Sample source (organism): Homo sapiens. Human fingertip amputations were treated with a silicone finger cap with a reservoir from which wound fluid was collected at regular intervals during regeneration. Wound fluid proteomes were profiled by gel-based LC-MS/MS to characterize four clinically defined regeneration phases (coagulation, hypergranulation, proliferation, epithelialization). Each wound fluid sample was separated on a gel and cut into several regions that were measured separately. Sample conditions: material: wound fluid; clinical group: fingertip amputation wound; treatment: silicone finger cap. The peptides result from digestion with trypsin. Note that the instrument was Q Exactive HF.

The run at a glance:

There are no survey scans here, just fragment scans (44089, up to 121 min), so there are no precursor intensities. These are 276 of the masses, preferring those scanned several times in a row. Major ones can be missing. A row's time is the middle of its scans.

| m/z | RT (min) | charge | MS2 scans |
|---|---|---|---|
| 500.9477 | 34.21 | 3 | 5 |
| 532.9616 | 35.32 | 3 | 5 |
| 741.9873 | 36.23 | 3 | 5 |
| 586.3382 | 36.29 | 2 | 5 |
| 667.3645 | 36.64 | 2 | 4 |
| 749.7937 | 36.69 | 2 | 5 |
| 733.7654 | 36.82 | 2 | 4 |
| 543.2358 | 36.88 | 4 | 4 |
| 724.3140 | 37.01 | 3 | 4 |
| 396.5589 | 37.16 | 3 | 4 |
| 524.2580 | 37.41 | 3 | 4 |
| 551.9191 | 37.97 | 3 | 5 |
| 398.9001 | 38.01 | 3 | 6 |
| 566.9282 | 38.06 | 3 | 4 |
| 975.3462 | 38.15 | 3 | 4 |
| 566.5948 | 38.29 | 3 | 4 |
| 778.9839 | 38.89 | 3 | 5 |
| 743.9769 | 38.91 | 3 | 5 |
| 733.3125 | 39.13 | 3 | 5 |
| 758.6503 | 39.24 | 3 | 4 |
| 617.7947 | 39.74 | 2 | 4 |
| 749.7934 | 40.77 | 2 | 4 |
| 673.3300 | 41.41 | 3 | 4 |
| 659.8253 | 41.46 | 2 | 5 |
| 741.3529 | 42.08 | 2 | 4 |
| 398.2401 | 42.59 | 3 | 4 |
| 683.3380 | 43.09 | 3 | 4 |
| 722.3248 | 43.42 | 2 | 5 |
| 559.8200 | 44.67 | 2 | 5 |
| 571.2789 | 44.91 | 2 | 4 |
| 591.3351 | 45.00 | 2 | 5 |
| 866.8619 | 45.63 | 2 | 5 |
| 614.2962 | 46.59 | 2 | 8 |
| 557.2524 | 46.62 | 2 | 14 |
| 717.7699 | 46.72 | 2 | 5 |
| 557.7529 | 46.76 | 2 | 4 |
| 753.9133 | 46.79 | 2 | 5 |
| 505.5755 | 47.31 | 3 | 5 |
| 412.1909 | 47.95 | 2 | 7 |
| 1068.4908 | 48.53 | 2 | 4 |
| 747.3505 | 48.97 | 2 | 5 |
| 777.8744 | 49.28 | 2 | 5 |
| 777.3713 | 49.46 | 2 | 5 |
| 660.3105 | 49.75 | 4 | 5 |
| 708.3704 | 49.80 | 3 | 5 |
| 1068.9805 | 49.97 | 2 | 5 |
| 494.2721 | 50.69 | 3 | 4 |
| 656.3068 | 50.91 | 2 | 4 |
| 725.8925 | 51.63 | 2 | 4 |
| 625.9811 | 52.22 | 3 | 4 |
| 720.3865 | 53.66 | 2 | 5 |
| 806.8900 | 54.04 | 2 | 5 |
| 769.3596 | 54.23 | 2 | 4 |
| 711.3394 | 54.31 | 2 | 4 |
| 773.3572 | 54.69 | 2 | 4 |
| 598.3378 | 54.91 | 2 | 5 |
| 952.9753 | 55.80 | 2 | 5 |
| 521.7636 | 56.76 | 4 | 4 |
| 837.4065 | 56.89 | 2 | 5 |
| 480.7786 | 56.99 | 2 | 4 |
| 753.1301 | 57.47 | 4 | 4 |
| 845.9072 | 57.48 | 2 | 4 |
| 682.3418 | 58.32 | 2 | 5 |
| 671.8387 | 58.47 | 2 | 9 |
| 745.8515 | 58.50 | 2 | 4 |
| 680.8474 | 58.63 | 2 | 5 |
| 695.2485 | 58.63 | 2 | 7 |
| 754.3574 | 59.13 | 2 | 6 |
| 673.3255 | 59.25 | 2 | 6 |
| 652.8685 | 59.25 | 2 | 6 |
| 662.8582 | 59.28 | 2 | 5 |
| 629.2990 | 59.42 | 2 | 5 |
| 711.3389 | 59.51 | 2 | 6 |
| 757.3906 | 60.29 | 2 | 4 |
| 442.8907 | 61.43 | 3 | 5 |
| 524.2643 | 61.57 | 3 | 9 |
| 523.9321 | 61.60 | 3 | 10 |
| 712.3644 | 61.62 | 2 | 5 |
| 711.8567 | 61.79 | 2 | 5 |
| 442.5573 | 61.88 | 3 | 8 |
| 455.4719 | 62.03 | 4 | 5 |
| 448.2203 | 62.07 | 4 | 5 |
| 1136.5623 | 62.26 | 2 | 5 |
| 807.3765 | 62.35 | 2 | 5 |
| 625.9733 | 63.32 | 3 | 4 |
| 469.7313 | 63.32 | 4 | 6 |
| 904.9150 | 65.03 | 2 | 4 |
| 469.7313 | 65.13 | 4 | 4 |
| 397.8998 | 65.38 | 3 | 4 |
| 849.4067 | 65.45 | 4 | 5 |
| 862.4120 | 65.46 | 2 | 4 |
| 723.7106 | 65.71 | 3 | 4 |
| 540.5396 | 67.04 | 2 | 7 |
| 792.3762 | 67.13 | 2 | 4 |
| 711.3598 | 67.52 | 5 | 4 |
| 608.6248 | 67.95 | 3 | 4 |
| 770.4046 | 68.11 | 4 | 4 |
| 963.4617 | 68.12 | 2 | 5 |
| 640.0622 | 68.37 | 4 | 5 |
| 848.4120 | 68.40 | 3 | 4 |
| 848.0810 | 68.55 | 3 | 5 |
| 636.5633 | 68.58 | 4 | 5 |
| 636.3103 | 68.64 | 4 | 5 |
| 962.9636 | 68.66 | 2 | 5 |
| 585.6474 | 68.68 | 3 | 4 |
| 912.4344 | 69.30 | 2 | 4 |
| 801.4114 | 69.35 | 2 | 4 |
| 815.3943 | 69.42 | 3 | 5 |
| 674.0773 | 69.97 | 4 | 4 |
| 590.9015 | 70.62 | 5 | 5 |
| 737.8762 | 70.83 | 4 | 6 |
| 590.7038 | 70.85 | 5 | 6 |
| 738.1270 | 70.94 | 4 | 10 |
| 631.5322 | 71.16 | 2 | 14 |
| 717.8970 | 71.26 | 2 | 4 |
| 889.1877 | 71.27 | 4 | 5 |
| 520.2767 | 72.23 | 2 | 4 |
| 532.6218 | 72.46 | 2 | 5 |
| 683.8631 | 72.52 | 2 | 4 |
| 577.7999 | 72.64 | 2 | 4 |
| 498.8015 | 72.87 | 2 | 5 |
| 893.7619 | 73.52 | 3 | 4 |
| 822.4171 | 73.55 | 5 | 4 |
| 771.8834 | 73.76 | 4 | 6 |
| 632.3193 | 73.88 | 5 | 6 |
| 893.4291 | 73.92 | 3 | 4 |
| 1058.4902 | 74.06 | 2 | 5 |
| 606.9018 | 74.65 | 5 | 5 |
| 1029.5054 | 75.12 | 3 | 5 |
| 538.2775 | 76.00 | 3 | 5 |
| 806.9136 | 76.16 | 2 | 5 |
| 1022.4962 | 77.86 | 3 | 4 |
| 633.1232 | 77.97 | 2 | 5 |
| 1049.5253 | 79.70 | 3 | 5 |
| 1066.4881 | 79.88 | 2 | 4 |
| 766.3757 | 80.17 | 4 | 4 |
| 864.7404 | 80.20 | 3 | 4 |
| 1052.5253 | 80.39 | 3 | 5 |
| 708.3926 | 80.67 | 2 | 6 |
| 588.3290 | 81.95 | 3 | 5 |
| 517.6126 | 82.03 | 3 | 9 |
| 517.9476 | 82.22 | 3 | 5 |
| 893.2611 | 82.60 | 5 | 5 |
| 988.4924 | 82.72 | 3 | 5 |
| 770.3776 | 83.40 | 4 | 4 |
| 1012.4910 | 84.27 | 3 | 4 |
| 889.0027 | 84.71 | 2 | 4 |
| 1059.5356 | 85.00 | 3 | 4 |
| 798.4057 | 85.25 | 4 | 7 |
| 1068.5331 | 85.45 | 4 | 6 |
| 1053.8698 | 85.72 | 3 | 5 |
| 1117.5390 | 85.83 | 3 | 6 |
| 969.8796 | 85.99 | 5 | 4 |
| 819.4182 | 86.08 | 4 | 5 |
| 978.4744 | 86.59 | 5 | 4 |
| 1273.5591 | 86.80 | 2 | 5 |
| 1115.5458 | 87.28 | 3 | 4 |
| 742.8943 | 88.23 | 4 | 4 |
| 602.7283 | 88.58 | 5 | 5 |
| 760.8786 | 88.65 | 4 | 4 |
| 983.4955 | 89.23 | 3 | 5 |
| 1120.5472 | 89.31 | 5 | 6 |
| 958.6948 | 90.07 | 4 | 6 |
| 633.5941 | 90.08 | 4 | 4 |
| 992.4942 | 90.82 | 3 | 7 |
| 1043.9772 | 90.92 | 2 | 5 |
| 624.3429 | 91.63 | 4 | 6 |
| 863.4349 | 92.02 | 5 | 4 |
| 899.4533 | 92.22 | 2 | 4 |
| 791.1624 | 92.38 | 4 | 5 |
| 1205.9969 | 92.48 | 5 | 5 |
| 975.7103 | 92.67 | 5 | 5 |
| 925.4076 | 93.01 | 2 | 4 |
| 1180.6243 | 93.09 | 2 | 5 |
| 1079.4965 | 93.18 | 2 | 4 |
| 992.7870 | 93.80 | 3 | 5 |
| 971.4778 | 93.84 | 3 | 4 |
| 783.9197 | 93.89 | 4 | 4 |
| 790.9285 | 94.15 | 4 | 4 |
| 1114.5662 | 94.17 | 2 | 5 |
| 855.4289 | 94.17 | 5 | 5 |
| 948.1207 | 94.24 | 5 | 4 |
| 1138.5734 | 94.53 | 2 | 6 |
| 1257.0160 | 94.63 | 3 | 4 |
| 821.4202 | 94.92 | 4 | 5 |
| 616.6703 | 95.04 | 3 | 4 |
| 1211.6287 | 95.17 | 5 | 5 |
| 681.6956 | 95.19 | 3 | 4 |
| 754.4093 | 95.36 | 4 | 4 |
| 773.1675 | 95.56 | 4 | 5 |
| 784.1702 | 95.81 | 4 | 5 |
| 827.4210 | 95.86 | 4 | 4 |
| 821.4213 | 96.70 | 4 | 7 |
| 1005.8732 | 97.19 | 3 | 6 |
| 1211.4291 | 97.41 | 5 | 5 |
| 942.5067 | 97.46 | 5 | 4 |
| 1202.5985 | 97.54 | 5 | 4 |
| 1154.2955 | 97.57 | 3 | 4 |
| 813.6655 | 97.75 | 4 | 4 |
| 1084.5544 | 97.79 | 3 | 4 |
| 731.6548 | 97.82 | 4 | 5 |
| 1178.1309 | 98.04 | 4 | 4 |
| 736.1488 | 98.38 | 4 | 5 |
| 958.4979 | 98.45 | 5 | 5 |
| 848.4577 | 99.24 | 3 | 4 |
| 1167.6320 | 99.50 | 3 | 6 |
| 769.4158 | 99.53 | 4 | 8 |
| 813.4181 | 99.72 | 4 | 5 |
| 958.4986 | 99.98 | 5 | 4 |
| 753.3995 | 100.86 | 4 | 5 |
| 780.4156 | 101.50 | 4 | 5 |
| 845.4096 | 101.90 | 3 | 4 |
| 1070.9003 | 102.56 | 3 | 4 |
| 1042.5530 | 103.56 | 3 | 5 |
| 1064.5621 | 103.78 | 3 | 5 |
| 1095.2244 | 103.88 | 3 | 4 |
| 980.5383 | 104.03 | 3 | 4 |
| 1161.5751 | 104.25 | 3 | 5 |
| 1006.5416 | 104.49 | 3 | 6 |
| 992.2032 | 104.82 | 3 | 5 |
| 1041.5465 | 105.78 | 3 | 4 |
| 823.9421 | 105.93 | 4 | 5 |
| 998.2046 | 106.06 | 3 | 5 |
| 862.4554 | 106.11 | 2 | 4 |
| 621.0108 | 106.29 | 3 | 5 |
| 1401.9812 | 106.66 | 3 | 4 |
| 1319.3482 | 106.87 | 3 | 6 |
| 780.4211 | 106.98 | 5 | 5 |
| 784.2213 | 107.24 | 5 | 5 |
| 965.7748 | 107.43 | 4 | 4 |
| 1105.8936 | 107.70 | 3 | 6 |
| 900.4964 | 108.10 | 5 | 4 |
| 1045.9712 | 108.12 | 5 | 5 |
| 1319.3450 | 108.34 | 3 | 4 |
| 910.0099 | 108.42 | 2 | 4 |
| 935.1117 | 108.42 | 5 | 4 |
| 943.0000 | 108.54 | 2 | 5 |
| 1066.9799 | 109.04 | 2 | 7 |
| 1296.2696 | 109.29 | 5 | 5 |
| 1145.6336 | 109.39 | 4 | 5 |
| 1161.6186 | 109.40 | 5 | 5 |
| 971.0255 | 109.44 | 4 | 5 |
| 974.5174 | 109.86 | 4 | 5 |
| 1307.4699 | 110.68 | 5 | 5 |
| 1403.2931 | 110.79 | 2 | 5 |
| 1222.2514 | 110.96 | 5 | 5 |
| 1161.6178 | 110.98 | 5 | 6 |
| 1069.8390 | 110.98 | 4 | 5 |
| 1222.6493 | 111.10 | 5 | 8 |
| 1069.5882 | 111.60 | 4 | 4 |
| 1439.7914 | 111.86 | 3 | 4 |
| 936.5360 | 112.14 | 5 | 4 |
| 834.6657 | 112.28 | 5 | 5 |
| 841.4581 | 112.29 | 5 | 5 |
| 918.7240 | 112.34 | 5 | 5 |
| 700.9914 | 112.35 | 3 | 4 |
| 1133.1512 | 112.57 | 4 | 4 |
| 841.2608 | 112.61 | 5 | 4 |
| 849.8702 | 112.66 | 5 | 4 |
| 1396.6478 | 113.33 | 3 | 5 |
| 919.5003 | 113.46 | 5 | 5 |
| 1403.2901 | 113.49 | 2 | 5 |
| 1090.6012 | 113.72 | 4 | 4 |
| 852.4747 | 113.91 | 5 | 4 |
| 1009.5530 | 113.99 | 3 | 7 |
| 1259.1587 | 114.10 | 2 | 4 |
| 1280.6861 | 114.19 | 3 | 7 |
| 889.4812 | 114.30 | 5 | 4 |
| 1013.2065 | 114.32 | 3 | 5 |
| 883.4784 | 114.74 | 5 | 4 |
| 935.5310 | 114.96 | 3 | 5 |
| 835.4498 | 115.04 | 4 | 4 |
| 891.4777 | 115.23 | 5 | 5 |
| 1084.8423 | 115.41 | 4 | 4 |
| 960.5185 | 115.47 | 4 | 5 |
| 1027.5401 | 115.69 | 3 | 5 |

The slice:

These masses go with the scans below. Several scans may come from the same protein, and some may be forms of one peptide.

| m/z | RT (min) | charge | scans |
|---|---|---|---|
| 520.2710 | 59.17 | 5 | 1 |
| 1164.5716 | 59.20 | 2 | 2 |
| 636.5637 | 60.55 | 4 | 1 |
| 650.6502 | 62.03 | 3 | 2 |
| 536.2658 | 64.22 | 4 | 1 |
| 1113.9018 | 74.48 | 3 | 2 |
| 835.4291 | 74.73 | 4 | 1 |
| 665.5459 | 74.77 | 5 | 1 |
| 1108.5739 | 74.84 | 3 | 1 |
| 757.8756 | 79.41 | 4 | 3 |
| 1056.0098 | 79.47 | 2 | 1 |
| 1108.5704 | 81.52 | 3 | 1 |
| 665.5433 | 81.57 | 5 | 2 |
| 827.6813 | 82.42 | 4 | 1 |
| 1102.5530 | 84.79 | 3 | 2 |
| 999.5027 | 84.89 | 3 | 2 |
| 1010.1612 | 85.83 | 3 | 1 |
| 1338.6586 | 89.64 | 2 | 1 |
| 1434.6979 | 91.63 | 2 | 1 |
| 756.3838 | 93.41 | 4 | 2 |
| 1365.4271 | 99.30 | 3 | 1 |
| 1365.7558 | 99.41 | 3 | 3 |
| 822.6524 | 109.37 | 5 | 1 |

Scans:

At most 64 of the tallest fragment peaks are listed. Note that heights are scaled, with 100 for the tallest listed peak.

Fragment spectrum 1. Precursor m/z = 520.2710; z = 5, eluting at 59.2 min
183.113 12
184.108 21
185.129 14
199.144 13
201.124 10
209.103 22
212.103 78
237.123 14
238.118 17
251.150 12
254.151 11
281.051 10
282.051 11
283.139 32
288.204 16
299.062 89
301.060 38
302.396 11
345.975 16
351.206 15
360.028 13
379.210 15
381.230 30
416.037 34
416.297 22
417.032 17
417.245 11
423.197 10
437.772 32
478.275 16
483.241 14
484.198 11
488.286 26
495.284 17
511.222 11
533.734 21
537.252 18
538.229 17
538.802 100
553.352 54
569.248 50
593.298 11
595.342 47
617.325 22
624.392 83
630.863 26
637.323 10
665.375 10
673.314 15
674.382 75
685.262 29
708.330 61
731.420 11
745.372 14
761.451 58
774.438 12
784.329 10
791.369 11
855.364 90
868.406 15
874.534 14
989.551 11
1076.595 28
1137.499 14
Peak labels: 538.802 is y9 2+ | 855.364 is b8 | 624.392 is y5 | 212.103 is internal PN | 674.382 is y12 2+ | 708.330 is b7 | 761.451 is y6 | 553.352 is y4 | 569.248 is b11 2+ | 595.342 is y10 2+ | 437.772 is y7 2+ | 283.139 is internal PNA | 381.230 is y6 2+ | 1076.595 is y9 | 630.863 is y11 2+ | 416.297 is y3 | 209.103 is internal AH | 533.734 is b10 2+ | 184.108 is internal PN-CO | 495.284 is y8 2+ | 478.275 is b5 | 288.204 is y2 | 379.210 is b4 | 874.534 is y7 | 1137.499 is b11 | 185.129 is internal AL | 251.150 is internal LH | 183.113 is internal LS-H2O | 989.551 is y8 | 593.298 is b6 | 791.369 is b8-CH4SO | 201.124 is internal LS | 665.375 is y12-H2O 2+ | 423.197 is internal AHVD
Top candidate: AVAHVDDM(+15.99)PNALSALSDLHAHKLR
Certainty: 99%
Source protein: Hemoglobin subunit alpha (HBA1, P69905) (or a close relative)

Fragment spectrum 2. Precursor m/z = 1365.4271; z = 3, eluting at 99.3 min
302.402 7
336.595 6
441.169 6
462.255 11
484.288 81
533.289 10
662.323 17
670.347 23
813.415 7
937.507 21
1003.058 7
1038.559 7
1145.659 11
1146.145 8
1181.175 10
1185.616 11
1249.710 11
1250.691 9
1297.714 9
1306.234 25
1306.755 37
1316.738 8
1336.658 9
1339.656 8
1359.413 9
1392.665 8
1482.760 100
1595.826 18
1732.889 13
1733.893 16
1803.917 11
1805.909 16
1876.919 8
Peak labels: 1482.760 is y14 | 484.288 is b4 | 1306.234 is b23 2+ | 670.347 is y6 | 937.507 is y9 | 1595.826 is y15 | 1733.893 is y16 M+1 | 1732.889 is y16 | 1185.616 is y11 | 1145.659 is b20 2+ | 1249.710 is b22 2+ | 462.255 is y4 | 1803.917 is y17 | 1181.175 is b21 2+ | 533.289 is y5 | 1359.413 is prec-NH3 3+ | 1297.714 is b23-NH3 2+ | 1038.559 is y10 | 1003.058 is b17 2+
Top candidate: LRVDPVNFKLLSHC(+57.02)LLVTLAAHLPAEFTPAVHASLDK with an M+1 precursor
Certainty: 90%
Source protein: Hemoglobin subunit alpha (HBA1, P69905) (or a close relative)

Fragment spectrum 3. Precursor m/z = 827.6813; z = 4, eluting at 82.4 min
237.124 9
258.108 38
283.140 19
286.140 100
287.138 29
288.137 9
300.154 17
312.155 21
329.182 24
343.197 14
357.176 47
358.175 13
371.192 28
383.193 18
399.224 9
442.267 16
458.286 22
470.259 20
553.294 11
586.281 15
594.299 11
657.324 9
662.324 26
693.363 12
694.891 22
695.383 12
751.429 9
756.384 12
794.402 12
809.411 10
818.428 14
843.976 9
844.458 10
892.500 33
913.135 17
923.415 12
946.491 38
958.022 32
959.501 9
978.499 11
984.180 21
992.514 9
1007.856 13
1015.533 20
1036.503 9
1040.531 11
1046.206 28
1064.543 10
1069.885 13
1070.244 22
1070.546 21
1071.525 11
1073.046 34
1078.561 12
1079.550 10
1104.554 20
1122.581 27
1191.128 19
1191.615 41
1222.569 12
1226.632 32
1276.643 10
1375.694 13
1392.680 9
Peak labels: 286.140 is b3 | 357.176 is b4 | 1191.615 is y21 2+ | 258.108 is internal ADA | 371.192 is internal ADAL | 329.182 is a4 | 470.259 is b5 | 283.140 is internal PNA | 300.154 is internal DAL | 913.135 is y25 3+ | 442.267 is a5 | 818.428 is y22 3+ | 343.197 is internal ALSA | 695.383 is y12 2+ | 756.384 is b8 | 553.294 is b6-H2O | 844.458 is y15 2+ | 1276.643 is y23 2+ | 1064.543 is y19-H2O 2+ | 1392.680 is b14
Top candidate: VADALTNAVAHVDDMPNALSALSDLHAHK(+42.01)LR
Certainty: 35%
Alternative assignments: none of these, 65%
Source protein: Hemoglobin subunit alpha (HBA1, P69905) (or a close relative), if the peptide is right

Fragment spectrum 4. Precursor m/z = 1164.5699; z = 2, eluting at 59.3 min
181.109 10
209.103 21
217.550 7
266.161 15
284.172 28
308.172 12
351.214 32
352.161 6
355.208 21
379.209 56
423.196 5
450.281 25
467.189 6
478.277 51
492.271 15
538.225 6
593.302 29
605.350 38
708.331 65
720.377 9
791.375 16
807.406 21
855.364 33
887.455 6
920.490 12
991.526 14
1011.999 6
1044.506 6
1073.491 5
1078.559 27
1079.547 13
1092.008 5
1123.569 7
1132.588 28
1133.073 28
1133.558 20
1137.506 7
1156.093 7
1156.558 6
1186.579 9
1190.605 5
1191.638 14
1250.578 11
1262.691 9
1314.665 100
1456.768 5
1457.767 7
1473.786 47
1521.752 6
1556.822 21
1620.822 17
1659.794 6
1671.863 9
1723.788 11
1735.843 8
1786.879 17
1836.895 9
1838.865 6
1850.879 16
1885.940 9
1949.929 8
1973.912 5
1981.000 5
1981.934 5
Against scan 1, the neutral mass is about 269.19 Da lighter. The peaks in common include that scan's b4, b5, b6, b7, b8 and b11. Moved by the same mass: scan 1's y5 to 355.208 (y3 here), y6 to 492.271 (y4 here), y7 to 605.350 (y5 here), y9 to 807.406 (y7 here).
Peak labels: 708.331 is b7 | 379.209 is b4 | 478.277 is b5 | 1473.786 is y14 | 605.350 is y5 | 855.364 is b8 | 351.214 is a4 | 593.302 is b6 | 284.172 is y2 | 1078.559 is y10 | 450.281 is a5 | 807.406 is y7 | 209.103 is internal AH | 355.208 is y3 | 1556.822 is y15-CH4SO | 1786.879 is y17-CH4SO | 1620.822 is y15 | 1850.879 is y17 | 492.271 is y4 | 266.161 is y2-H2O | 1191.638 is y11 | 991.526 is y9 | 920.490 is y8 | 308.172 is internal VAH | 1723.788 is b17 | 1250.578 is b12 | 181.109 is internal AH-CO | 720.377 is y6 | 1186.579 is b12-CH4SO | 1262.691 is y12 | 1885.940 is y18-CH4SO | 1836.895 is b18 | 1735.843 is y16 | 1949.929 is y18 | 1457.767 is y14-NH3 M+1 | 1137.506 is b11 | 467.189 is internal HVDD | 1659.794 is b17-CH4SO | 1521.752 is b15 | 352.161 is internal HVD | 1073.491 is b11-CH4SO | 1973.912 is b19 | 1456.768 is y14-NH3 | 423.196 is internal AHVD
Top candidate: AVAHVDDM(+15.99)PNALSALSDLHAHK
Certainty: 99%
Source protein: Hemoglobin subunit alpha (HBA1, P69905) (or a close relative)

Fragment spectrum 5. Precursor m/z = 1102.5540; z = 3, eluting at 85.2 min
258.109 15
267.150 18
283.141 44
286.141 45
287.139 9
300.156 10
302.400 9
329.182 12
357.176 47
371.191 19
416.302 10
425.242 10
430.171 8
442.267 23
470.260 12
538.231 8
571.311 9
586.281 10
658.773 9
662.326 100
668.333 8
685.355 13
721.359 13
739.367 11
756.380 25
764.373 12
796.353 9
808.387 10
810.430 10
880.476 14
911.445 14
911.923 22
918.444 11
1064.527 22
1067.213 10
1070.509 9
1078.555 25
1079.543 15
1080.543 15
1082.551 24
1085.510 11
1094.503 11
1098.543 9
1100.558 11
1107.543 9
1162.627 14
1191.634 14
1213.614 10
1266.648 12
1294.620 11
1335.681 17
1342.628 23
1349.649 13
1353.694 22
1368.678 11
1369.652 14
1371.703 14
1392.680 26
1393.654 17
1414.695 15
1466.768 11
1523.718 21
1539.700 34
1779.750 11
Peak labels: 357.176 is b4 | 286.141 is b3 | 283.141 is internal PNA | 1539.700 is b15 | 1392.680 is b14 | 756.380 is b8 | 1082.551 is y9-H2O | 442.267 is a5 | 1353.694 is y12-H2O | 371.191 is internal ADAL | 258.109 is internal ADA | 1162.627 is b12 | 1371.703 is y12 | 685.355 is b7 | 1266.648 is y11-H2O | 470.260 is b5 | 329.182 is a4 | 1466.768 is y13-H2O | 1100.558 is y9 | 739.367 is b8-NH3 | 416.302 is y3 | 1213.614 is y10 | 300.156 is internal DAL | 571.311 is b6 | 287.139 is internal TNA | 668.333 is b7-NH3
Top candidate: VADALTNAVAHVDDM(+15.99)PNALSALSDLHAHKLR, carrying an aluminium ion in place of three protons (+23.958 Da) at an undetermined site
Certainty: 35%
Alternative assignments: none of these, 65%
Source protein: Hemoglobin subunit alpha (HBA1, P69905) (or a close relative), if the peptide is right

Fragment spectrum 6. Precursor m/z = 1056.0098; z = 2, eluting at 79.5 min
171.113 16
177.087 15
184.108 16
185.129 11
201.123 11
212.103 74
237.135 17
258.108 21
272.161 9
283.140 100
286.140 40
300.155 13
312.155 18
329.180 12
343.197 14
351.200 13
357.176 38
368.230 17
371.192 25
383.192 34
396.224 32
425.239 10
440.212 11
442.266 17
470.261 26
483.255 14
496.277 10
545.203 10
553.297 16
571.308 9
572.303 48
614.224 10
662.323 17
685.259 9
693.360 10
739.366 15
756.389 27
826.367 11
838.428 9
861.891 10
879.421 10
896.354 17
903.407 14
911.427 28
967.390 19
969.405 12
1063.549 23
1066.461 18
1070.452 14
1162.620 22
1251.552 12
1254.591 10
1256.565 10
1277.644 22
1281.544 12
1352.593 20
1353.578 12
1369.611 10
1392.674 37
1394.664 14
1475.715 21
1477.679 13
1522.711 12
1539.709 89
Peak labels: 283.140 is internal PNA | 1539.709 is b15 | 212.103 is internal PN | 572.303 is y6 | 286.140 is b3 | 357.176 is b4 | 1392.674 is b14 | 396.224 is internal PNAL | 911.427 is b18 2+ | 756.389 is b8 | 470.261 is b5 | 371.192 is internal ADAL | 1063.549 is b11 | 1162.620 is b12 | 1277.644 is b13 | 1475.715 is b15-CH4SO | 258.108 is internal ADA | 237.135 is internal HV | 442.266 is a5 | 184.108 is internal PN-CO | 553.297 is b6-H2O | 171.113 is b2 | 177.087 is y2 | 739.366 is b8-NH3 | 343.197 is y4-H2O | 483.255 is internal PNALS | 300.155 is internal DAL | 329.180 is a4 | 185.129 is internal AL | 201.123 is internal LS | 1256.565 is y12 | 571.308 is b6 | 272.161 is y3-H2O | 838.428 is b9-NH3
Top candidate: VADALTNAVAHVDDM(+15.99)PNALSA
Certainty: 99%
Source protein: Hemoglobin subunit alpha (HBA1, P69905) (or a close relative)

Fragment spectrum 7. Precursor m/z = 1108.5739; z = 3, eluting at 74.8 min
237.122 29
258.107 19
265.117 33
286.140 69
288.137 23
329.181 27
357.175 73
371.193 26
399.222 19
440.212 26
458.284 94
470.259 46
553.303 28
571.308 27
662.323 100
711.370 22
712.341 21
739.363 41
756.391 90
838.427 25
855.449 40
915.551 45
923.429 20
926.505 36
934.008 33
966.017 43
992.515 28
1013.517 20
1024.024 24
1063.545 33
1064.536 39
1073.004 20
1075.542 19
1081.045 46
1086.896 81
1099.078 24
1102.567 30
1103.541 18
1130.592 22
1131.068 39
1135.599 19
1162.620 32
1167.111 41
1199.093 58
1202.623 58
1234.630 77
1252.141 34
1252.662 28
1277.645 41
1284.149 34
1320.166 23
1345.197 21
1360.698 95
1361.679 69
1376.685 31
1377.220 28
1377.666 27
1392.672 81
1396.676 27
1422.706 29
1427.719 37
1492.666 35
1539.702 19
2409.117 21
Peak labels: 756.391 is b8 | 1392.672 is b14 | 357.175 is b4 | 286.140 is b3 | 470.259 is b5 | 1277.645 is b13 | 739.363 is b8-NH3 | 855.449 is b9 | 1131.068 is y20 2+ | 1427.719 is y26 2+ | 926.505 is b10 | 1063.545 is b11 | 1162.620 is b12 | 1102.567 is prec-H2O 3+ | 1377.220 is y25 2+ | 553.303 is b6-H2O | 571.308 is b6 | 329.181 is a4 | 371.193 is internal ADAL | 838.427 is b9-NH3 | 1024.024 is y18 2+ | 1320.166 is y24 2+ | 258.107 is internal ADA | 1539.702 is b15 | 1103.541 is b22 2+
Top candidate: VADALTNAVAHVDDM(+15.99)PNALSALSDLHAHK(+42.05)LR
Certainty: 30%
Alternative assignments: none of these, 70%
Source protein: Hemoglobin subunit alpha (HBA1, P69905) (or a close relative), if the peptide is right

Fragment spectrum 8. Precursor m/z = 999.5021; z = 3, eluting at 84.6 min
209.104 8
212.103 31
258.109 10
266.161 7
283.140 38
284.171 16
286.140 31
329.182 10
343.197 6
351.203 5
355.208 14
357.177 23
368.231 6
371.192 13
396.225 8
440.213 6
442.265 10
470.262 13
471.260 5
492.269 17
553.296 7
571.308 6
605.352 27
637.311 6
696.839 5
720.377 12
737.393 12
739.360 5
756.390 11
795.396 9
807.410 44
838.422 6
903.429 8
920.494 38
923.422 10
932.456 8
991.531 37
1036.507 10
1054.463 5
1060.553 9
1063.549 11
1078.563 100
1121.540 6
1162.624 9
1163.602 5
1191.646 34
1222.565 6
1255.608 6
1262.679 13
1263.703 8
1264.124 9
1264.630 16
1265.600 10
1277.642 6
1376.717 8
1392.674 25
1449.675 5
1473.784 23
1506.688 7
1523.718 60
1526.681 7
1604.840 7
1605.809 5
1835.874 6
Relative to scan 4, this peptide measures about 668.36 Da heavier. Shared peaks include that scan's y6, y7, y8, y9, y10, y11, y12 and y14. Shifted by that mass: scan 4's b8 to 1523.718 (b15 here).
Peak labels: 1078.563 is y10 | 1523.718 is b15 | 807.410 is y7 | 920.494 is y8 | 283.140 is internal PNA | 991.531 is y9 | 1191.646 is y11 | 212.103 is internal PN | 286.140 is b3 | 605.352 is y5 | 1392.674 is b14 | 357.177 is b4 | 1473.784 is y14 | 492.269 is y4 | 284.171 is y2 | 1264.630 is y24 2+ M+1 | 355.208 is y3 | 371.192 is internal ADAL | 1262.679 is y12 | 470.262 is b5 | 720.377 is y6 | 737.393 is y14 2+ | 756.390 is b8 | 1063.549 is b11 | 258.109 is internal ADA | 442.265 is a5 | 329.182 is a4 | 1060.553 is y10-H2O | 1264.124 is y24 2+ | 1162.624 is b12 | 396.225 is internal PNAL | 903.429 is b18 2+ | 209.104 is internal AH | 1376.717 is y13 | 553.296 is b6-H2O | 266.161 is y2-H2O | 1506.688 is b15-NH3 | 343.197 is internal ALSA | 571.308 is b6 | 838.422 is b9-NH3 | 1255.608 is y24-NH3 2+ | 1277.642 is b13 | 739.360 is b8-NH3 | 696.839 is b14 2+
Top candidate: VADALTNAVAHVDDMPNALSALSDLHAHK
Certainty: 99%
Source protein: Hemoglobin subunit alpha (HBA1, P69905) (or a close relative)

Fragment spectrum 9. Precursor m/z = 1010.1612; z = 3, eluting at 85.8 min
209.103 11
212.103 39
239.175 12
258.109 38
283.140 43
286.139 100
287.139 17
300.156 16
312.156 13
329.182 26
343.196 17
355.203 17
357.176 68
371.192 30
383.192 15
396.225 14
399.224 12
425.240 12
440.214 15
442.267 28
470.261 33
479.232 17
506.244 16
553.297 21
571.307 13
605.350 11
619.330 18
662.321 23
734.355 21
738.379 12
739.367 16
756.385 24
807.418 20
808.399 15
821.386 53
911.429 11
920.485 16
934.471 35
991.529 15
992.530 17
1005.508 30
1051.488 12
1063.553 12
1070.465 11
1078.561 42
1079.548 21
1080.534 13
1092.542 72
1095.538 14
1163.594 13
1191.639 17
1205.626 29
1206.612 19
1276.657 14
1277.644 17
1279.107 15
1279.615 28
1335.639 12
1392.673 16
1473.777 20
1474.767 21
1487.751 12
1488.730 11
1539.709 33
Relative to scan 8, this peptide measures about 31.98 Da heavier. Recurring here: scan 8's b11, b13, b14, y5, y8, y9, y10 and y11.
Peak labels: 286.139 is b3 | 357.176 is b4 | 1078.561 is y10 | 258.109 is internal ADA | 1539.709 is b15 | 470.261 is b5 | 371.192 is internal ADAL | 442.267 is a5 | 329.182 is a4 | 756.385 is b8 | 553.297 is b6-H2O | 992.530 is y9 M+1 | 1191.639 is y11 | 343.196 is internal ALSA | 1277.644 is b13 | 300.156 is internal DAL | 739.367 is b8-NH3 | 1392.673 is b14 | 920.485 is y8 | 991.529 is y9 | 571.307 is b6 | 1063.553 is b11 | 738.379 is b8-H2O | 605.350 is y5
Top candidate: VADALTNAVAHVDDM(+15.99)P(+15.99)NALSALSDLHAHK
Certainty: 70%
Alternative assignments: none of these, 30%
Source protein: Hemoglobin subunit alpha (HBA1, P69905) (or a close relative), if the peptide is right

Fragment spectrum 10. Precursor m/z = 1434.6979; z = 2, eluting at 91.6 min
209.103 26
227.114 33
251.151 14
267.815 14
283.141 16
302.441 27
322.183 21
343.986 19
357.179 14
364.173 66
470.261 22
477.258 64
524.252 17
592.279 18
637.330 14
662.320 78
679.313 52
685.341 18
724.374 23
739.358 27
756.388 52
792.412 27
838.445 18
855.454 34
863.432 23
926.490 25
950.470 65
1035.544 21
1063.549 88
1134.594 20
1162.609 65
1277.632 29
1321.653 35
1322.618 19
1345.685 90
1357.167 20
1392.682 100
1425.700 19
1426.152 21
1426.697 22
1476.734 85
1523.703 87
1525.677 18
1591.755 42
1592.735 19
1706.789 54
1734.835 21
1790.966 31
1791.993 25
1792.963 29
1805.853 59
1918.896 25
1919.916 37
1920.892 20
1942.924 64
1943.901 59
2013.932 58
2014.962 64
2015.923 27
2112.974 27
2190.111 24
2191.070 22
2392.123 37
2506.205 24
Compared with scan 8, this peptide measures about 128.10 Da lighter. The peaks in common include that scan's b4, b5, b8, b11, b12, b13, b14 and b15. Shifted by that mass: scan 8's y4 to 364.173 (y3 here), y5 to 477.258 (y4 here), y6 to 592.279 (y5 here), y7 to 679.313 (y6 here), y9 to 863.432 (y8 here).
Peak labels: 1392.682 is b14 | 1345.685 is y13 | 1063.549 is b11 | 1523.703 is b15 | 1476.734 is y14 | 364.173 is y3 | 1162.609 is b12 | 950.470 is y9 | 1942.924 is y18 | 477.258 is y4 | 1805.853 is b18 | 2013.932 is y19 | 1706.789 is y16 | 679.313 is y6 | 756.388 is b8 | 1591.755 is y15 | 2392.123 is b24 | 1321.653 is b26 2+ | 855.454 is b9 | 227.114 is y2 | 1277.632 is b13 | 2112.974 is y20 | 739.358 is b8-NH3 | 792.412 is y7 | 209.103 is y2-H2O | 926.490 is b10 | 1918.896 is b19 | 2190.111 is b22 | 863.432 is y8 | 470.261 is b5 | 1734.835 is b17 | 1134.594 is y11 | 1357.167 is b27 2+ | 1425.700 is prec-H2O 2+ | 592.279 is y5 | 838.445 is b9-NH3 | 685.341 is b7 | 283.141 is internal PNA | 251.151 is internal LH | 357.179 is b4
Top candidate: VADALTNAVAHVDDMPNALSALSDLHAH
Certainty: 99%
Source protein: Hemoglobin subunit alpha (HBA1, P69905) (or a close relative)

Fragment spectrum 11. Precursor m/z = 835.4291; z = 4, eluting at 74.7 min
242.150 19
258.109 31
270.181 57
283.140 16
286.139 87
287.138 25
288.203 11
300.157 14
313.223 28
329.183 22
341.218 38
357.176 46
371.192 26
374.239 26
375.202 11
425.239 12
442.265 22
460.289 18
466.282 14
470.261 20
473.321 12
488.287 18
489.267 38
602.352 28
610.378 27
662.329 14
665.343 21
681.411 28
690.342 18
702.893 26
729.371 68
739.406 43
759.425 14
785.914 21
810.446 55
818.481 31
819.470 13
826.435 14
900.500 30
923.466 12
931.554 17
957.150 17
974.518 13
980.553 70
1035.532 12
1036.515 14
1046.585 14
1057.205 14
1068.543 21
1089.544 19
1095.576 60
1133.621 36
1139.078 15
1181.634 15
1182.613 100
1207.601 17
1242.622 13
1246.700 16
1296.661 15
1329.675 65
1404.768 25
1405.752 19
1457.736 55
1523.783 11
Compared with scan 6, this peptide measures about 1227.68 Da heavier. Shared peaks include that scan's b3, b4 and b5. Moved by the same mass: that scan's y2 to 1404.768 (y12 here).
Peak labels: 286.139 is b3 | 357.176 is b4 | 1133.621 is y9 | 818.481 is y6 | 258.109 is internal ADA | 900.500 is y16 2+ | 681.411 is y5 | 610.378 is y4 | 702.893 is y12 2+ | 371.192 is internal ADAL | 1404.768 is y12 | 442.265 is a5 | 329.183 is a4 | 470.261 is b5 | 242.150 is internal AVA | 931.554 is y7 | 957.150 is y26 3+ | 1246.700 is y10 | 283.140 is internal PNA | 300.157 is internal DAL | 1046.585 is y8 | 466.282 is y7 2+ | 759.425 is y13 2+ | 1242.622 is y22 2+ | 473.321 is y3 | 923.466 is y25 3+ | 288.203 is y2
Top candidate: VADALTNAVAHVDDM(+15.99)PNALSALSDLHAHK(+57.02)LR
Certainty: 60%
Alternative assignments: VADALTNAVAHVDDM(+15.99)PNALSALSDLHAH(+57.02)KLR, 10%; none of these, 30%
Localization is not certain.
Source protein: Hemoglobin subunit alpha (HBA1, P69905) (or a close relative), if the peptide is right

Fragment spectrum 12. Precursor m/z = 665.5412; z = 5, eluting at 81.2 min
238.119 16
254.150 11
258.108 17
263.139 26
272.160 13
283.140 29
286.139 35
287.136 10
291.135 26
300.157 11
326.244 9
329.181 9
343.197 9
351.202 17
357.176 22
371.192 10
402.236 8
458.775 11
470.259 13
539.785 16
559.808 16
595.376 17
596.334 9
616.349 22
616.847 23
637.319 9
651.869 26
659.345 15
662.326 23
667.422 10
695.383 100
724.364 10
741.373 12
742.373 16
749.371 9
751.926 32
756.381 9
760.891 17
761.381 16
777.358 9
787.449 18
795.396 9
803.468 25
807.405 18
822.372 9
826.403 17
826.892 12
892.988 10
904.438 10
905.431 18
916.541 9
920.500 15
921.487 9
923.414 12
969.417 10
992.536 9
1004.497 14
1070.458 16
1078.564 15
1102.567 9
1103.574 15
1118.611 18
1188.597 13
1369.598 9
Peak labels: 695.383 is y12 2+ | 286.139 is b3 | 751.926 is y13 2+ | 283.140 is internal PNA | 651.869 is y11 2+ | 803.468 is y6 | 616.847 is y10 2+ M+1 | 616.349 is y10 2+ | 357.176 is b4 | 1118.611 is y9 | 787.449 is y14 2+ | 258.108 is internal ADA | 595.376 is y4 | 559.808 is y9 2+ | 272.160 is internal ALS | 470.259 is b5 | 254.150 is internal ALS-H2O | 300.157 is internal DAL | 458.775 is y7 2+ | 287.136 is internal TNA | 892.988 is y16 2+ | 371.192 is internal ADAL | 756.381 is b8 | 916.541 is y7 | 343.197 is internal ALSA | 329.181 is a4 | 402.236 is y6 2+
Top candidate: VADALTNAVAHVDDM(+15.99)PNALSALSDLHAHK(+42.01)LR
Certainty: 35%
Alternative assignments: none of these, 65%
Source protein: Hemoglobin subunit alpha (HBA1, P69905) (or a close relative), if the peptide is right

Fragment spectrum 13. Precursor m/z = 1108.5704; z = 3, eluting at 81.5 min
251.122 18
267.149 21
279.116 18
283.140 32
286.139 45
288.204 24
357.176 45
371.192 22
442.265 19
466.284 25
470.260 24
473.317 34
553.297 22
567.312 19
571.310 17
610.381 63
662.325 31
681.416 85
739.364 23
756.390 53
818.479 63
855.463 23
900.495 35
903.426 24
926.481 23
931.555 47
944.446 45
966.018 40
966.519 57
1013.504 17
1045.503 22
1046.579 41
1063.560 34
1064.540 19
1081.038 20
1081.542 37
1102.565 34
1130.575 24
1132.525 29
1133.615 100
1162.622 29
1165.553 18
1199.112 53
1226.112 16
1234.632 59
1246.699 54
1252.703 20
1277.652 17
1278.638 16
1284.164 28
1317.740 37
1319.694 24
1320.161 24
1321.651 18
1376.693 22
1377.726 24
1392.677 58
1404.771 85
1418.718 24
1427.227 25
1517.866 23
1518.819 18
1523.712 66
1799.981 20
Compared with scan 8, this peptide measures about 327.20 Da heavier. Shared peaks include that scan's b6, b8, b11, b12, b13, b14, b15 and b18 2+. Shifted by that mass: scan 8's y11 to 1518.819 (y13 here).
Peak labels: 1523.712 is b15 | 1392.677 is b14 | 966.519 is y17 2+ | 756.390 is b8 | 286.139 is b3 | 357.176 is b4 | 1081.542 is y19 2+ | 1063.560 is b11 | 1102.565 is prec-H2O 3+ | 283.140 is internal PNA | 1162.622 is b12 | 903.426 is b18 2+ | 1320.161 is y24 2+ | 470.260 is b5 | 1418.718 is y26-H2O 2+ | 288.204 is y2 | 739.364 is b8-NH3 | 926.481 is b10 | 855.463 is b9 | 553.297 is b6-H2O | 371.192 is internal ADAL | 442.265 is a5 | 1518.819 is y13 | 1321.651 is b26 2+ | 1277.652 is b13 | 571.310 is b6 | 1226.112 is y22-H2O 2+
Top candidate: VADALTNAVAHVDDMPNALSALSDLHAHK(+58.01)LR
Certainty: 65%
Alternative assignments: none of these, 35%
Source protein: Hemoglobin subunit alpha (HBA1, P69905) (or a close relative), if the peptide is right

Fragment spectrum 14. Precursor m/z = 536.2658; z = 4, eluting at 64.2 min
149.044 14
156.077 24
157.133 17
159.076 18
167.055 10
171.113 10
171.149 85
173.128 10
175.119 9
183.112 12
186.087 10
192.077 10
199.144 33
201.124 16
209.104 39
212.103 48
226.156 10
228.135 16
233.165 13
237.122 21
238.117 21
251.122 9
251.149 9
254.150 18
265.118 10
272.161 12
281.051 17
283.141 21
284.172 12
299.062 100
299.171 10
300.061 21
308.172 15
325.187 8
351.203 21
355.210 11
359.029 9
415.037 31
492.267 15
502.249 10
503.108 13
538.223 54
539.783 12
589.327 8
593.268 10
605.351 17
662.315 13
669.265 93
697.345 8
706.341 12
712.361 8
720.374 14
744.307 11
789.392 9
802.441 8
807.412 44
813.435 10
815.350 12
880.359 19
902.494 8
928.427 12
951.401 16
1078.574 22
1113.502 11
Against scan 8, this peptide measures about 854.45 Da lighter. Recurring here: scan 8's y2, y3, y4, y5, y6, y7 and y10. Moved by the same mass: scan 8's b11 to 209.104 (b2 here), b12 to 308.172 (b3 here), b14 to 538.223 (b5 here), b15 to 669.265 (b6 here).
Peak labels: 669.265 is b6 | 538.223 is b5 | 212.103 is b4 2+ | 807.412 is y7 | 209.104 is b2 | 1078.574 is y10 | 283.141 is internal PNA | 880.359 is b8 | 254.150 is internal ALS-H2O | 605.351 is y5 | 951.401 is b9 | 492.267 is y4 | 308.172 is b3 | 720.374 is y6 | 272.161 is internal ALS | 284.172 is y2 | 539.783 is y10 2+ | 355.210 is y3 | 299.171 is internal NAL | 789.392 is y7-H2O | 902.494 is y8-H2O
Top candidate: AHVDDMPNALSALSDLHAHK
Certainty: 99%
Source protein: Hemoglobin subunit alpha (HBA1, P69905) (or a close relative)

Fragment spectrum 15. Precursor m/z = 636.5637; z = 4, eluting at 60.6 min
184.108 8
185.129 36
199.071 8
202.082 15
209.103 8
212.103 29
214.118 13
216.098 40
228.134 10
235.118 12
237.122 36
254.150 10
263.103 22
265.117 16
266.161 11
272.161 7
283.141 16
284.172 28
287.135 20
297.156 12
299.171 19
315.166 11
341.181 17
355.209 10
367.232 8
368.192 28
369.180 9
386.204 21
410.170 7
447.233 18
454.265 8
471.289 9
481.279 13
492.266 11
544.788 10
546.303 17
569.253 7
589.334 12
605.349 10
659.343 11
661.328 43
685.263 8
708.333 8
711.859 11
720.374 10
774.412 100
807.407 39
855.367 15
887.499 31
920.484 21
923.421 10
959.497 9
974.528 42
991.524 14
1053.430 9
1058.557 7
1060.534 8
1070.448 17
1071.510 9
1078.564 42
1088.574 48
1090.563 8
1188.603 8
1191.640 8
Compared with scan 4, this peptide measures about 215.10 Da heavier. Shared peaks include scan 4's y4, y5, y6, y7, y8, y9, y10 and y11. Shifted by that mass: scan 4's b7 to 923.421 (b9 here), b8 to 1070.448 (b10 here).
Peak labels: 1078.564 is y10 | 216.098 is b2 | 807.407 is y7 | 284.172 is y2 | 368.192 is b4-H2O | 386.204 is b4 | 920.484 is y8 | 287.135 is b3 | 299.171 is internal NAL | 1070.448 is b10 | 283.141 is internal PNA | 991.524 is y9 | 266.161 is y2-H2O | 492.266 is y4 | 254.150 is internal ALS-H2O | 923.421 is b9 | 720.374 is y6 | 355.209 is y3 | 605.349 is y5 | 1053.430 is b10-NH3 | 369.180 is b4-NH3 | 199.071 is b2-NH3 | 1191.640 is y11 | 1060.534 is y10-H2O | 272.161 is internal ALS
Top candidate: TNAVAHVDDM(+15.99)PNALSALSDLHAHK
Certainty: 98%
Source protein: Hemoglobin subunit alpha (HBA1, P69905) (or a close relative)

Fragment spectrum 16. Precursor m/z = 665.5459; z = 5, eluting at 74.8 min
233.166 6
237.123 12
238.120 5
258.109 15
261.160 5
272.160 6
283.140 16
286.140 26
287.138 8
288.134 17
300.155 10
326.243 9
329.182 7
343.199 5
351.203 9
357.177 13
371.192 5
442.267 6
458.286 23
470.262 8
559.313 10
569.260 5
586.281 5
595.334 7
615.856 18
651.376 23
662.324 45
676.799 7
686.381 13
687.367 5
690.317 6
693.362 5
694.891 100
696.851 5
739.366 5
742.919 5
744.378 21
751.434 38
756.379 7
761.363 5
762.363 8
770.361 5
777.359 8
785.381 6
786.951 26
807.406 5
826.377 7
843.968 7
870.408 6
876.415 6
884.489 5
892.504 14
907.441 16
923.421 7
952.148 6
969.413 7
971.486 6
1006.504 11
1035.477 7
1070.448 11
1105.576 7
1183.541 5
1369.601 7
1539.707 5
Peak labels: 286.140 is b3 | 357.177 is b4 | 470.262 is b5 | 329.182 is a4 | 756.379 is b8 | 442.267 is a5 | 952.148 is y26 3+ | 761.363 is b15-H2O 2+ | 770.361 is b15 2+ | 696.851 is b14 2+ | 1539.707 is b15 | 739.366 is b8-NH3 | 884.489 is y16-NH3 2+
Top candidate: VADALTNAVAHVDDM(+15.99)PNALSALSDLHAHK(+42.05)LR
Certainty: 25%
Alternative assignments: none of these, 75%
Source protein: Hemoglobin subunit alpha (HBA1, P69905) (or a close relative), if the peptide is right

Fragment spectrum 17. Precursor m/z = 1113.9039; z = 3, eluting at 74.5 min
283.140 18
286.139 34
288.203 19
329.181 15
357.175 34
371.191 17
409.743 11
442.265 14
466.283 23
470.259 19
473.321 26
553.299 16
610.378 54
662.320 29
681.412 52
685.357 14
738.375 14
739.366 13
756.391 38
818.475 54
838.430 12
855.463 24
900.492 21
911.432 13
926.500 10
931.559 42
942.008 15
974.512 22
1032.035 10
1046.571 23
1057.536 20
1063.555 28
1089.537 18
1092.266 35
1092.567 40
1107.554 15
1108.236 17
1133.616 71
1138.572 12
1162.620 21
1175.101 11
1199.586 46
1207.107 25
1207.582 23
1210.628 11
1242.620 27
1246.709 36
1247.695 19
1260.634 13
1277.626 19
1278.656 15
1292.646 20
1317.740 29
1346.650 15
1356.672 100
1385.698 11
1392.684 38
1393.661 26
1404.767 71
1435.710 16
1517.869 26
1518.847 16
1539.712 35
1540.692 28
Peak labels: 1356.672 is b27-NH3 2+ | 1092.567 is prec-CH4SO 3+ | 1392.684 is b14 | 756.391 is b8 | 1539.712 is b15 | 357.175 is b4 | 286.139 is b3 | 1063.555 is b11 | 855.463 is b9 | 1207.582 is y21 2+ | 974.512 is y17 2+ | 1162.620 is b12 | 1292.646 is y23 2+ | 1057.536 is y19-CH4SO 2+ | 1247.695 is y10 | 470.259 is b5 | 288.203 is y2 | 1277.626 is b13 | 283.140 is internal PNA | 1089.537 is y19 2+ | 371.191 is internal ADAL | 1108.236 is prec-NH3 3+ | 1518.847 is y13 | 553.299 is b6-H2O | 1435.710 is y26 2+ | 329.181 is a4 | 442.265 is a5 | 738.375 is b8-H2O | 685.357 is b7 | 739.366 is b8-NH3 | 1260.634 is b13-NH3 | 911.432 is b18 2+ | 838.430 is b9-NH3 | 1032.035 is y18 2+ | 926.500 is b10
Top candidate: VADALTNAVAHVDDM(+15.99)PNALSALSDLHAHK(+58.01)LR
Certainty: 35%
Alternative assignments: none of these, 65%
Source protein: Hemoglobin subunit alpha (HBA1, P69905) (or a close relative), if the peptide is right

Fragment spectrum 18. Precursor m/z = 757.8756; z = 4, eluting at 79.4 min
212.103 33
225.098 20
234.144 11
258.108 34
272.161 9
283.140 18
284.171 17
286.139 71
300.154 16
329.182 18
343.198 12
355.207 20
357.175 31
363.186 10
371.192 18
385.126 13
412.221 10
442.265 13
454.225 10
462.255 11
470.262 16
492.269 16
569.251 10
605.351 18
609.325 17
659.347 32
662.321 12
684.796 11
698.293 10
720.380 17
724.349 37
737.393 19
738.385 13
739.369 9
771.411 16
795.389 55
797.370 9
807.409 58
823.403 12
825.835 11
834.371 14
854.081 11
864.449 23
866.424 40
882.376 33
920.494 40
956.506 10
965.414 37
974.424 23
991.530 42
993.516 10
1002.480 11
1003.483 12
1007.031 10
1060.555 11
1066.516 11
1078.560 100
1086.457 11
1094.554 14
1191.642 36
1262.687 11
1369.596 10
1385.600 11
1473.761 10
Relative to scan 8, this peptide measures about 31.99 Da heavier. Recurring here: scan 8's y7, y8, y9, y10, y11, y12, y14 and y14 2+.
Peak labels: 1078.560 is y10 | 286.139 is b3 | 807.409 is y7 | 991.530 is y9 | 920.494 is y8 | 1191.642 is y11 | 258.108 is internal ADA | 212.103 is internal PN | 357.175 is b4 | 355.207 is y3 | 737.393 is y14 2+ | 329.182 is a4 | 605.351 is y5 | 283.140 is internal PNA | 371.192 is internal ADAL | 284.171 is y2 | 720.380 is y6 | 300.154 is internal DAL | 492.269 is y4 | 470.262 is b5 | 738.385 is b8-H2O | 442.265 is a5 | 343.198 is internal ALSA | 1060.555 is y10-H2O | 1262.687 is y12 | 1473.761 is y14 | 272.161 is internal ALS | 739.369 is b8-NH3
Top candidate: VADALTNAVAHVDDM(+31.99)PNALSALSDLHAHK
Certainty: 80%
Alternative assignments: none of these, 20%
Source protein: Hemoglobin subunit alpha (HBA1, P69905) (or a close relative), if the peptide is right

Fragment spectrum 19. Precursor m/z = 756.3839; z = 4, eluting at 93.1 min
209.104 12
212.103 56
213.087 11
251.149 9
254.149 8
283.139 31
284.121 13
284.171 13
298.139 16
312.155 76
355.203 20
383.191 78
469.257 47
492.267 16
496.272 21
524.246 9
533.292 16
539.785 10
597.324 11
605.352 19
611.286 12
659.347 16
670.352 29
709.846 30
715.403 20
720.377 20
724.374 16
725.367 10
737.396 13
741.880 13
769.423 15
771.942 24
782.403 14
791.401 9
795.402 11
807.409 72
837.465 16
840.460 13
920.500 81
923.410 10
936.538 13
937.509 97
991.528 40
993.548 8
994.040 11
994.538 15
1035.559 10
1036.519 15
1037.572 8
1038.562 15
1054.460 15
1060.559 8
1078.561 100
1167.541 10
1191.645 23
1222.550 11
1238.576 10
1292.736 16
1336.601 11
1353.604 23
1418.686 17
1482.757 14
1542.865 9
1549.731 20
Relative to scan 8, the neutral mass is about 26.02 Da heavier. Recurring here: that scan's y5, y6, y7, y8, y9, y10, y11 and y14 2+. Moved by the same mass: scan 8's b3 to 312.155, b4 to 383.191, b5 to 496.272, b6 to 597.324, b8 to 782.403.
Peak labels: 1078.561 is y10 | 920.500 is y8 | 383.191 is b4 | 312.155 is b3 | 807.409 is y7 | 212.103 is internal PN | 991.528 is y9 | 283.139 is internal PNA | 709.846 is b14 2+ | 1191.645 is y11 | 496.272 is b5 | 1549.731 is b15 | 720.377 is y6 | 605.352 is y5 | 1418.686 is b14 | 492.267 is y4 | 782.403 is b8 | 284.171 is y2 | 737.396 is y14 2+ | 209.104 is internal AH | 597.324 is b6 | 539.785 is y10 2+ | 251.149 is internal LH | 1060.559 is y10-H2O
Top candidate: (+26.02)-VADALTNAVAHVDDMPNALSALSDLHAHK
Certainty: 85%
Alternative assignments: none of these, 15%
Source protein: Hemoglobin subunit alpha (HBA1, P69905) (or a close relative)

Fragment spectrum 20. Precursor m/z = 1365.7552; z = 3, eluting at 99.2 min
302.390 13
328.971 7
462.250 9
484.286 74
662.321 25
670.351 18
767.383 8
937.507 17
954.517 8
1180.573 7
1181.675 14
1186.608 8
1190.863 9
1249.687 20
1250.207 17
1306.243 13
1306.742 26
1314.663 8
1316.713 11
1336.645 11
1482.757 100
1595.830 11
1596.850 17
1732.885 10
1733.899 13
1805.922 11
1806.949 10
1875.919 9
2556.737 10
Peak labels: 1482.757 is y14 | 484.286 is b4 | 1306.742 is b23 2+ M+1 | 1249.687 is b22 2+ | 670.351 is y6 | 937.507 is y9 | 1306.243 is b23 2+ | 1733.899 is y16 M+1 | 1595.830 is y15 | 1732.885 is y16 | 462.250 is y4 | 1314.663 is y12
Top candidate: LRVDPVNFKLLSHC(+57.02)LLVTLAAHLPAEFTPAVHASLDK with an M+2 precursor
Certainty: 60%
Alternative assignments: none of these, 40%
Source protein: Hemoglobin subunit alpha (HBA1, P69905) (or a close relative), if the peptide is right

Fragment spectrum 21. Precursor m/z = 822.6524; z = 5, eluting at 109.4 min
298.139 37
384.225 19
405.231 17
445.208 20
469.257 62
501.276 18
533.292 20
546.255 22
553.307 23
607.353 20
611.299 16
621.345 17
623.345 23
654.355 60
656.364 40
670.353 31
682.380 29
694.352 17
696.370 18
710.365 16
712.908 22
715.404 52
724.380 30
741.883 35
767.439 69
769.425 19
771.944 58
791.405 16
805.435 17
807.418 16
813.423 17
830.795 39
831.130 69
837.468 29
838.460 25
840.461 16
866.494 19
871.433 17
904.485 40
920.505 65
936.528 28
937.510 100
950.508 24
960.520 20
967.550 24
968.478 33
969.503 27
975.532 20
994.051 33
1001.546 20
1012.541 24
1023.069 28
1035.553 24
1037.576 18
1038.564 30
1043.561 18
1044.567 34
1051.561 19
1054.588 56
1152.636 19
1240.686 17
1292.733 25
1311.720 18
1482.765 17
Peak labels: 937.510 is y9 | 469.257 is y9 2+ | 741.883 is y14 2+ | 670.353 is y6 | 1038.564 is y10 | 533.292 is y5 | 975.532 is b26 3+ | 769.425 is y7 | 1482.765 is y14 | 840.461 is y8
Top candidate: LRVDPVNFKLLSH(+15.99)C(+57.02)LLVTLAAHLPAEFTPAVHASLDK
Certainty: 15%
Alternative assignments: LRVDPVNFKLLSHC(+57.02)LLVTLAAH(+15.99)LPAEFTPAVHASLDK, 15%; LRVDP(+15.99)VNFKLLSHC(+57.02)LLVTLAAHLPAEFTPAVHASLDK, 10%; none of these, 60%
Localization is not certain.
Source protein: Hemoglobin subunit alpha (HBA1, P69905) (or a close relative), if the peptide is right

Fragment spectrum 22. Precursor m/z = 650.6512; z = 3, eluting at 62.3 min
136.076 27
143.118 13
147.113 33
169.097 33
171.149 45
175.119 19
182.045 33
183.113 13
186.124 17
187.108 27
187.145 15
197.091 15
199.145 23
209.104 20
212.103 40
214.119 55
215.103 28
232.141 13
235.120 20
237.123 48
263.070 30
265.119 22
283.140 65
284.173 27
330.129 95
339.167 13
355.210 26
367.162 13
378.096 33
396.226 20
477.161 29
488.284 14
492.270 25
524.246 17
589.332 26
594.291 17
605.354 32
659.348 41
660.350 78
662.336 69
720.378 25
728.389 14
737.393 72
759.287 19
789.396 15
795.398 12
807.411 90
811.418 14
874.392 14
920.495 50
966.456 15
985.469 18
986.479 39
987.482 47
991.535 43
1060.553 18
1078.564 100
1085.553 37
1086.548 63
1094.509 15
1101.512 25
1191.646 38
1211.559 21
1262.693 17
Compared with scan 4, this peptide measures about 378.19 Da lighter. Shared peaks include scan 4's y5, y6, y7, y8, y9, y10, y11 and y12. Moved by the same mass: scan 4's b6 to 215.103 (b2 here), b7 to 330.129 (b3 here), b8 to 477.161 (b4 here).
Peak labels: 1078.564 is y10 | 330.129 is b3 | 807.411 is y7 | 737.393 is y14 2+ | 283.140 is internal PNA | 920.495 is y8 | 991.535 is y9 | 212.103 is internal PN | 1191.646 is y11 | 147.113 is y1 | 378.096 is internal DDM(+15.99) | 605.354 is y5 | 263.070 is internal DM(+15.99) | 477.161 is b4 | 215.103 is b2 | 187.108 is a2 | 284.173 is y2 | 355.210 is y3 | 492.270 is y4 | 720.378 is y6 | 396.226 is internal PNAL | 209.104 is internal HA | 1060.553 is y10-H2O | 1262.693 is y12 | 197.091 is b2-H2O | 789.396 is y7-H2O | 966.456 is b10-CH4SO | 728.389 is y14-H2O 2+
Top candidate: VDDM(+15.99)PNALSALSDLHAHK
Certainty: 99%
Source protein: Hemoglobin subunit alpha (HBA1, P69905) (or a close relative)

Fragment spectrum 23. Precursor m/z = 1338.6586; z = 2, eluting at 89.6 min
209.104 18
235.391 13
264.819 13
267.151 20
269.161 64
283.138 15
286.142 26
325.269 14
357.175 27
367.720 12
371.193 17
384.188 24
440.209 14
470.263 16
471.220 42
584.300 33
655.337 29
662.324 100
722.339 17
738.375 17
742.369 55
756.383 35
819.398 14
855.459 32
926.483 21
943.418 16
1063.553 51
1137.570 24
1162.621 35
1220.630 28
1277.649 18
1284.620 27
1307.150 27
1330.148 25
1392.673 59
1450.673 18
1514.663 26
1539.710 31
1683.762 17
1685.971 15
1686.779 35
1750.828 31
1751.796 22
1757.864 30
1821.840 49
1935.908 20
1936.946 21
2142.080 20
Against scan 6, the neutral mass is about 565.30 Da heavier. Shared peaks include scan 6's b4, b5, b8, b11, b12, b13, b14 and b15. Shifted by that mass: scan 6's y2 to 742.369 (y7 here).
Peak labels: 269.161 is y2 | 1392.673 is b14 | 742.369 is y7 | 1063.553 is b11 | 1821.840 is b18 | 471.220 is y4 | 1162.621 is b12 | 756.383 is b8 | 584.300 is y5 | 855.459 is b9 | 1750.828 is b17 | 1539.710 is b15 | 655.337 is y6 | 1220.630 is y12-CH4SO | 1284.620 is y12 | 357.175 is b4 | 286.142 is b3 | 1514.663 is y14 | 1330.148 is prec-NH3 2+ | 1137.570 is y11 | 384.188 is y3 | 926.483 is b10 | 2142.080 is b22-CH4SO | 209.104 is internal AH | 1450.673 is y14-CH4SO | 1277.649 is b13 | 738.375 is b8-H2O | 371.193 is internal ADAL | 470.263 is b5 | 283.138 is internal PNA
Top candidate: VADALTNAVAHVDDM(+15.99)PNALSALSDLH
Certainty: 90%
Source protein: Hemoglobin subunit alpha (HBA1, P69905) (or a close relative)

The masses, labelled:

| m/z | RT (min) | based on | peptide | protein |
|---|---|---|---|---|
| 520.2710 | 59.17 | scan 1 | AVAHVDDM(+15.99)PNALSALSDLHAHKLR | HBA1 (or a close relative) |
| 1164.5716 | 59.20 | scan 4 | AVAHVDDM(+15.99)PNALSALSDLHAHK | HBA1 (or a close relative) |
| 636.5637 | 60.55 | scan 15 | TNAVAHVDDM(+15.99)PNALSALSDLHAHK | HBA1 (or a close relative) |
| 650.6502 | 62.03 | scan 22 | VDDM(+15.99)PNALSALSDLHAHK | HBA1 (or a close relative) |
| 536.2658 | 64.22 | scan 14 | AHVDDMPNALSALSDLHAHK | HBA1 (or a close relative) |
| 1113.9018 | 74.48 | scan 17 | VADALTNAVAHVDDM(+15.99)PNALSALSDLHAHK(+58.01)LR (only a guess) | HBA1 (or a close relative), if the peptide is right |
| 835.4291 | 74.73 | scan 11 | VADALTNAVAHVDDM(+15.99)PNALSALSDLHAHK(+57.02)LR (uncertain) | HBA1 (or a close relative), if the peptide is right |
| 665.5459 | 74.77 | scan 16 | VADALTNAVAHVDDM(+15.99)PNALSALSDLHAHK(+42.05)LR (only a guess) | HBA1 (or a close relative), if the peptide is right |
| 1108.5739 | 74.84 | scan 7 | VADALTNAVAHVDDM(+15.99)PNALSALSDLHAHK(+42.05)LR (only a guess) | HBA1 (or a close relative), if the peptide is right |
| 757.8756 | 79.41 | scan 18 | VADALTNAVAHVDDM(+31.99)PNALSALSDLHAHK (uncertain) | HBA1 (or a close relative), if the peptide is right |
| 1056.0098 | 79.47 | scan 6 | VADALTNAVAHVDDM(+15.99)PNALSA | HBA1 (or a close relative) |
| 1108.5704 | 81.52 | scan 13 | VADALTNAVAHVDDMPNALSALSDLHAHK(+58.01)LR (uncertain) | HBA1 (or a close relative), if the peptide is right |
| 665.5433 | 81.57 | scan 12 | VADALTNAVAHVDDM(+15.99)PNALSALSDLHAHK(+42.01)LR (only a guess) | HBA1 (or a close relative), if the peptide is right |
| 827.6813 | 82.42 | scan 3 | VADALTNAVAHVDDMPNALSALSDLHAHK(+42.01)LR (only a guess) | HBA1 (or a close relative), if the peptide is right |
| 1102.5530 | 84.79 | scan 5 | VADALTNAVAHVDDM(+15.99)PNALSALSDLHAHKLR plus an aluminium ion in place of three protons (+23.958 Da), site not determined (only a guess) | HBA1 (or a close relative), if the peptide is right |
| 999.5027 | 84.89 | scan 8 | VADALTNAVAHVDDMPNALSALSDLHAHK | HBA1 (or a close relative) |
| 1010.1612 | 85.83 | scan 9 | VADALTNAVAHVDDM(+15.99)P(+15.99)NALSALSDLHAHK (uncertain) | HBA1 (or a close relative), if the peptide is right |
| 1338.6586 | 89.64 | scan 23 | VADALTNAVAHVDDM(+15.99)PNALSALSDLH | HBA1 (or a close relative) |
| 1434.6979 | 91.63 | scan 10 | VADALTNAVAHVDDMPNALSALSDLHAH | HBA1 (or a close relative) |
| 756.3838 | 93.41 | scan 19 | (+26.02)-VADALTNAVAHVDDMPNALSALSDLHAHK | HBA1 (or a close relative) |
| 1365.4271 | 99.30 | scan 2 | LRVDPVNFKLLSHC(+57.02)LLVTLAAHLPAEFTPAVHASLDK with an M+1 precursor | HBA1 (or a close relative) |
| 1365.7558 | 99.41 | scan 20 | LRVDPVNFKLLSHC(+57.02)LLVTLAAHLPAEFTPAVHASLDK with an M+2 precursor (uncertain) | HBA1 (or a close relative), if the peptide is right |
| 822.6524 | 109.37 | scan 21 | LRVDPVNFKLLSH(+15.99)C(+57.02)LLVTLAAHLPAEFTPAVHASLDK (only a guess) | HBA1 (or a close relative), if the peptide is right |

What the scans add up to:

- Scans 1, 2, 4, 6, 8, 10, 14, 15, 19, 22 and 23: 10 peptides of Hemoglobin subunit alpha (HBA1, P69905). These scans cover residues 63-128 of its 142 residues. Scans 3, 5, 7, 9, 11, 12, 13, 16, 17, 18, 20 and 21 may belong here too.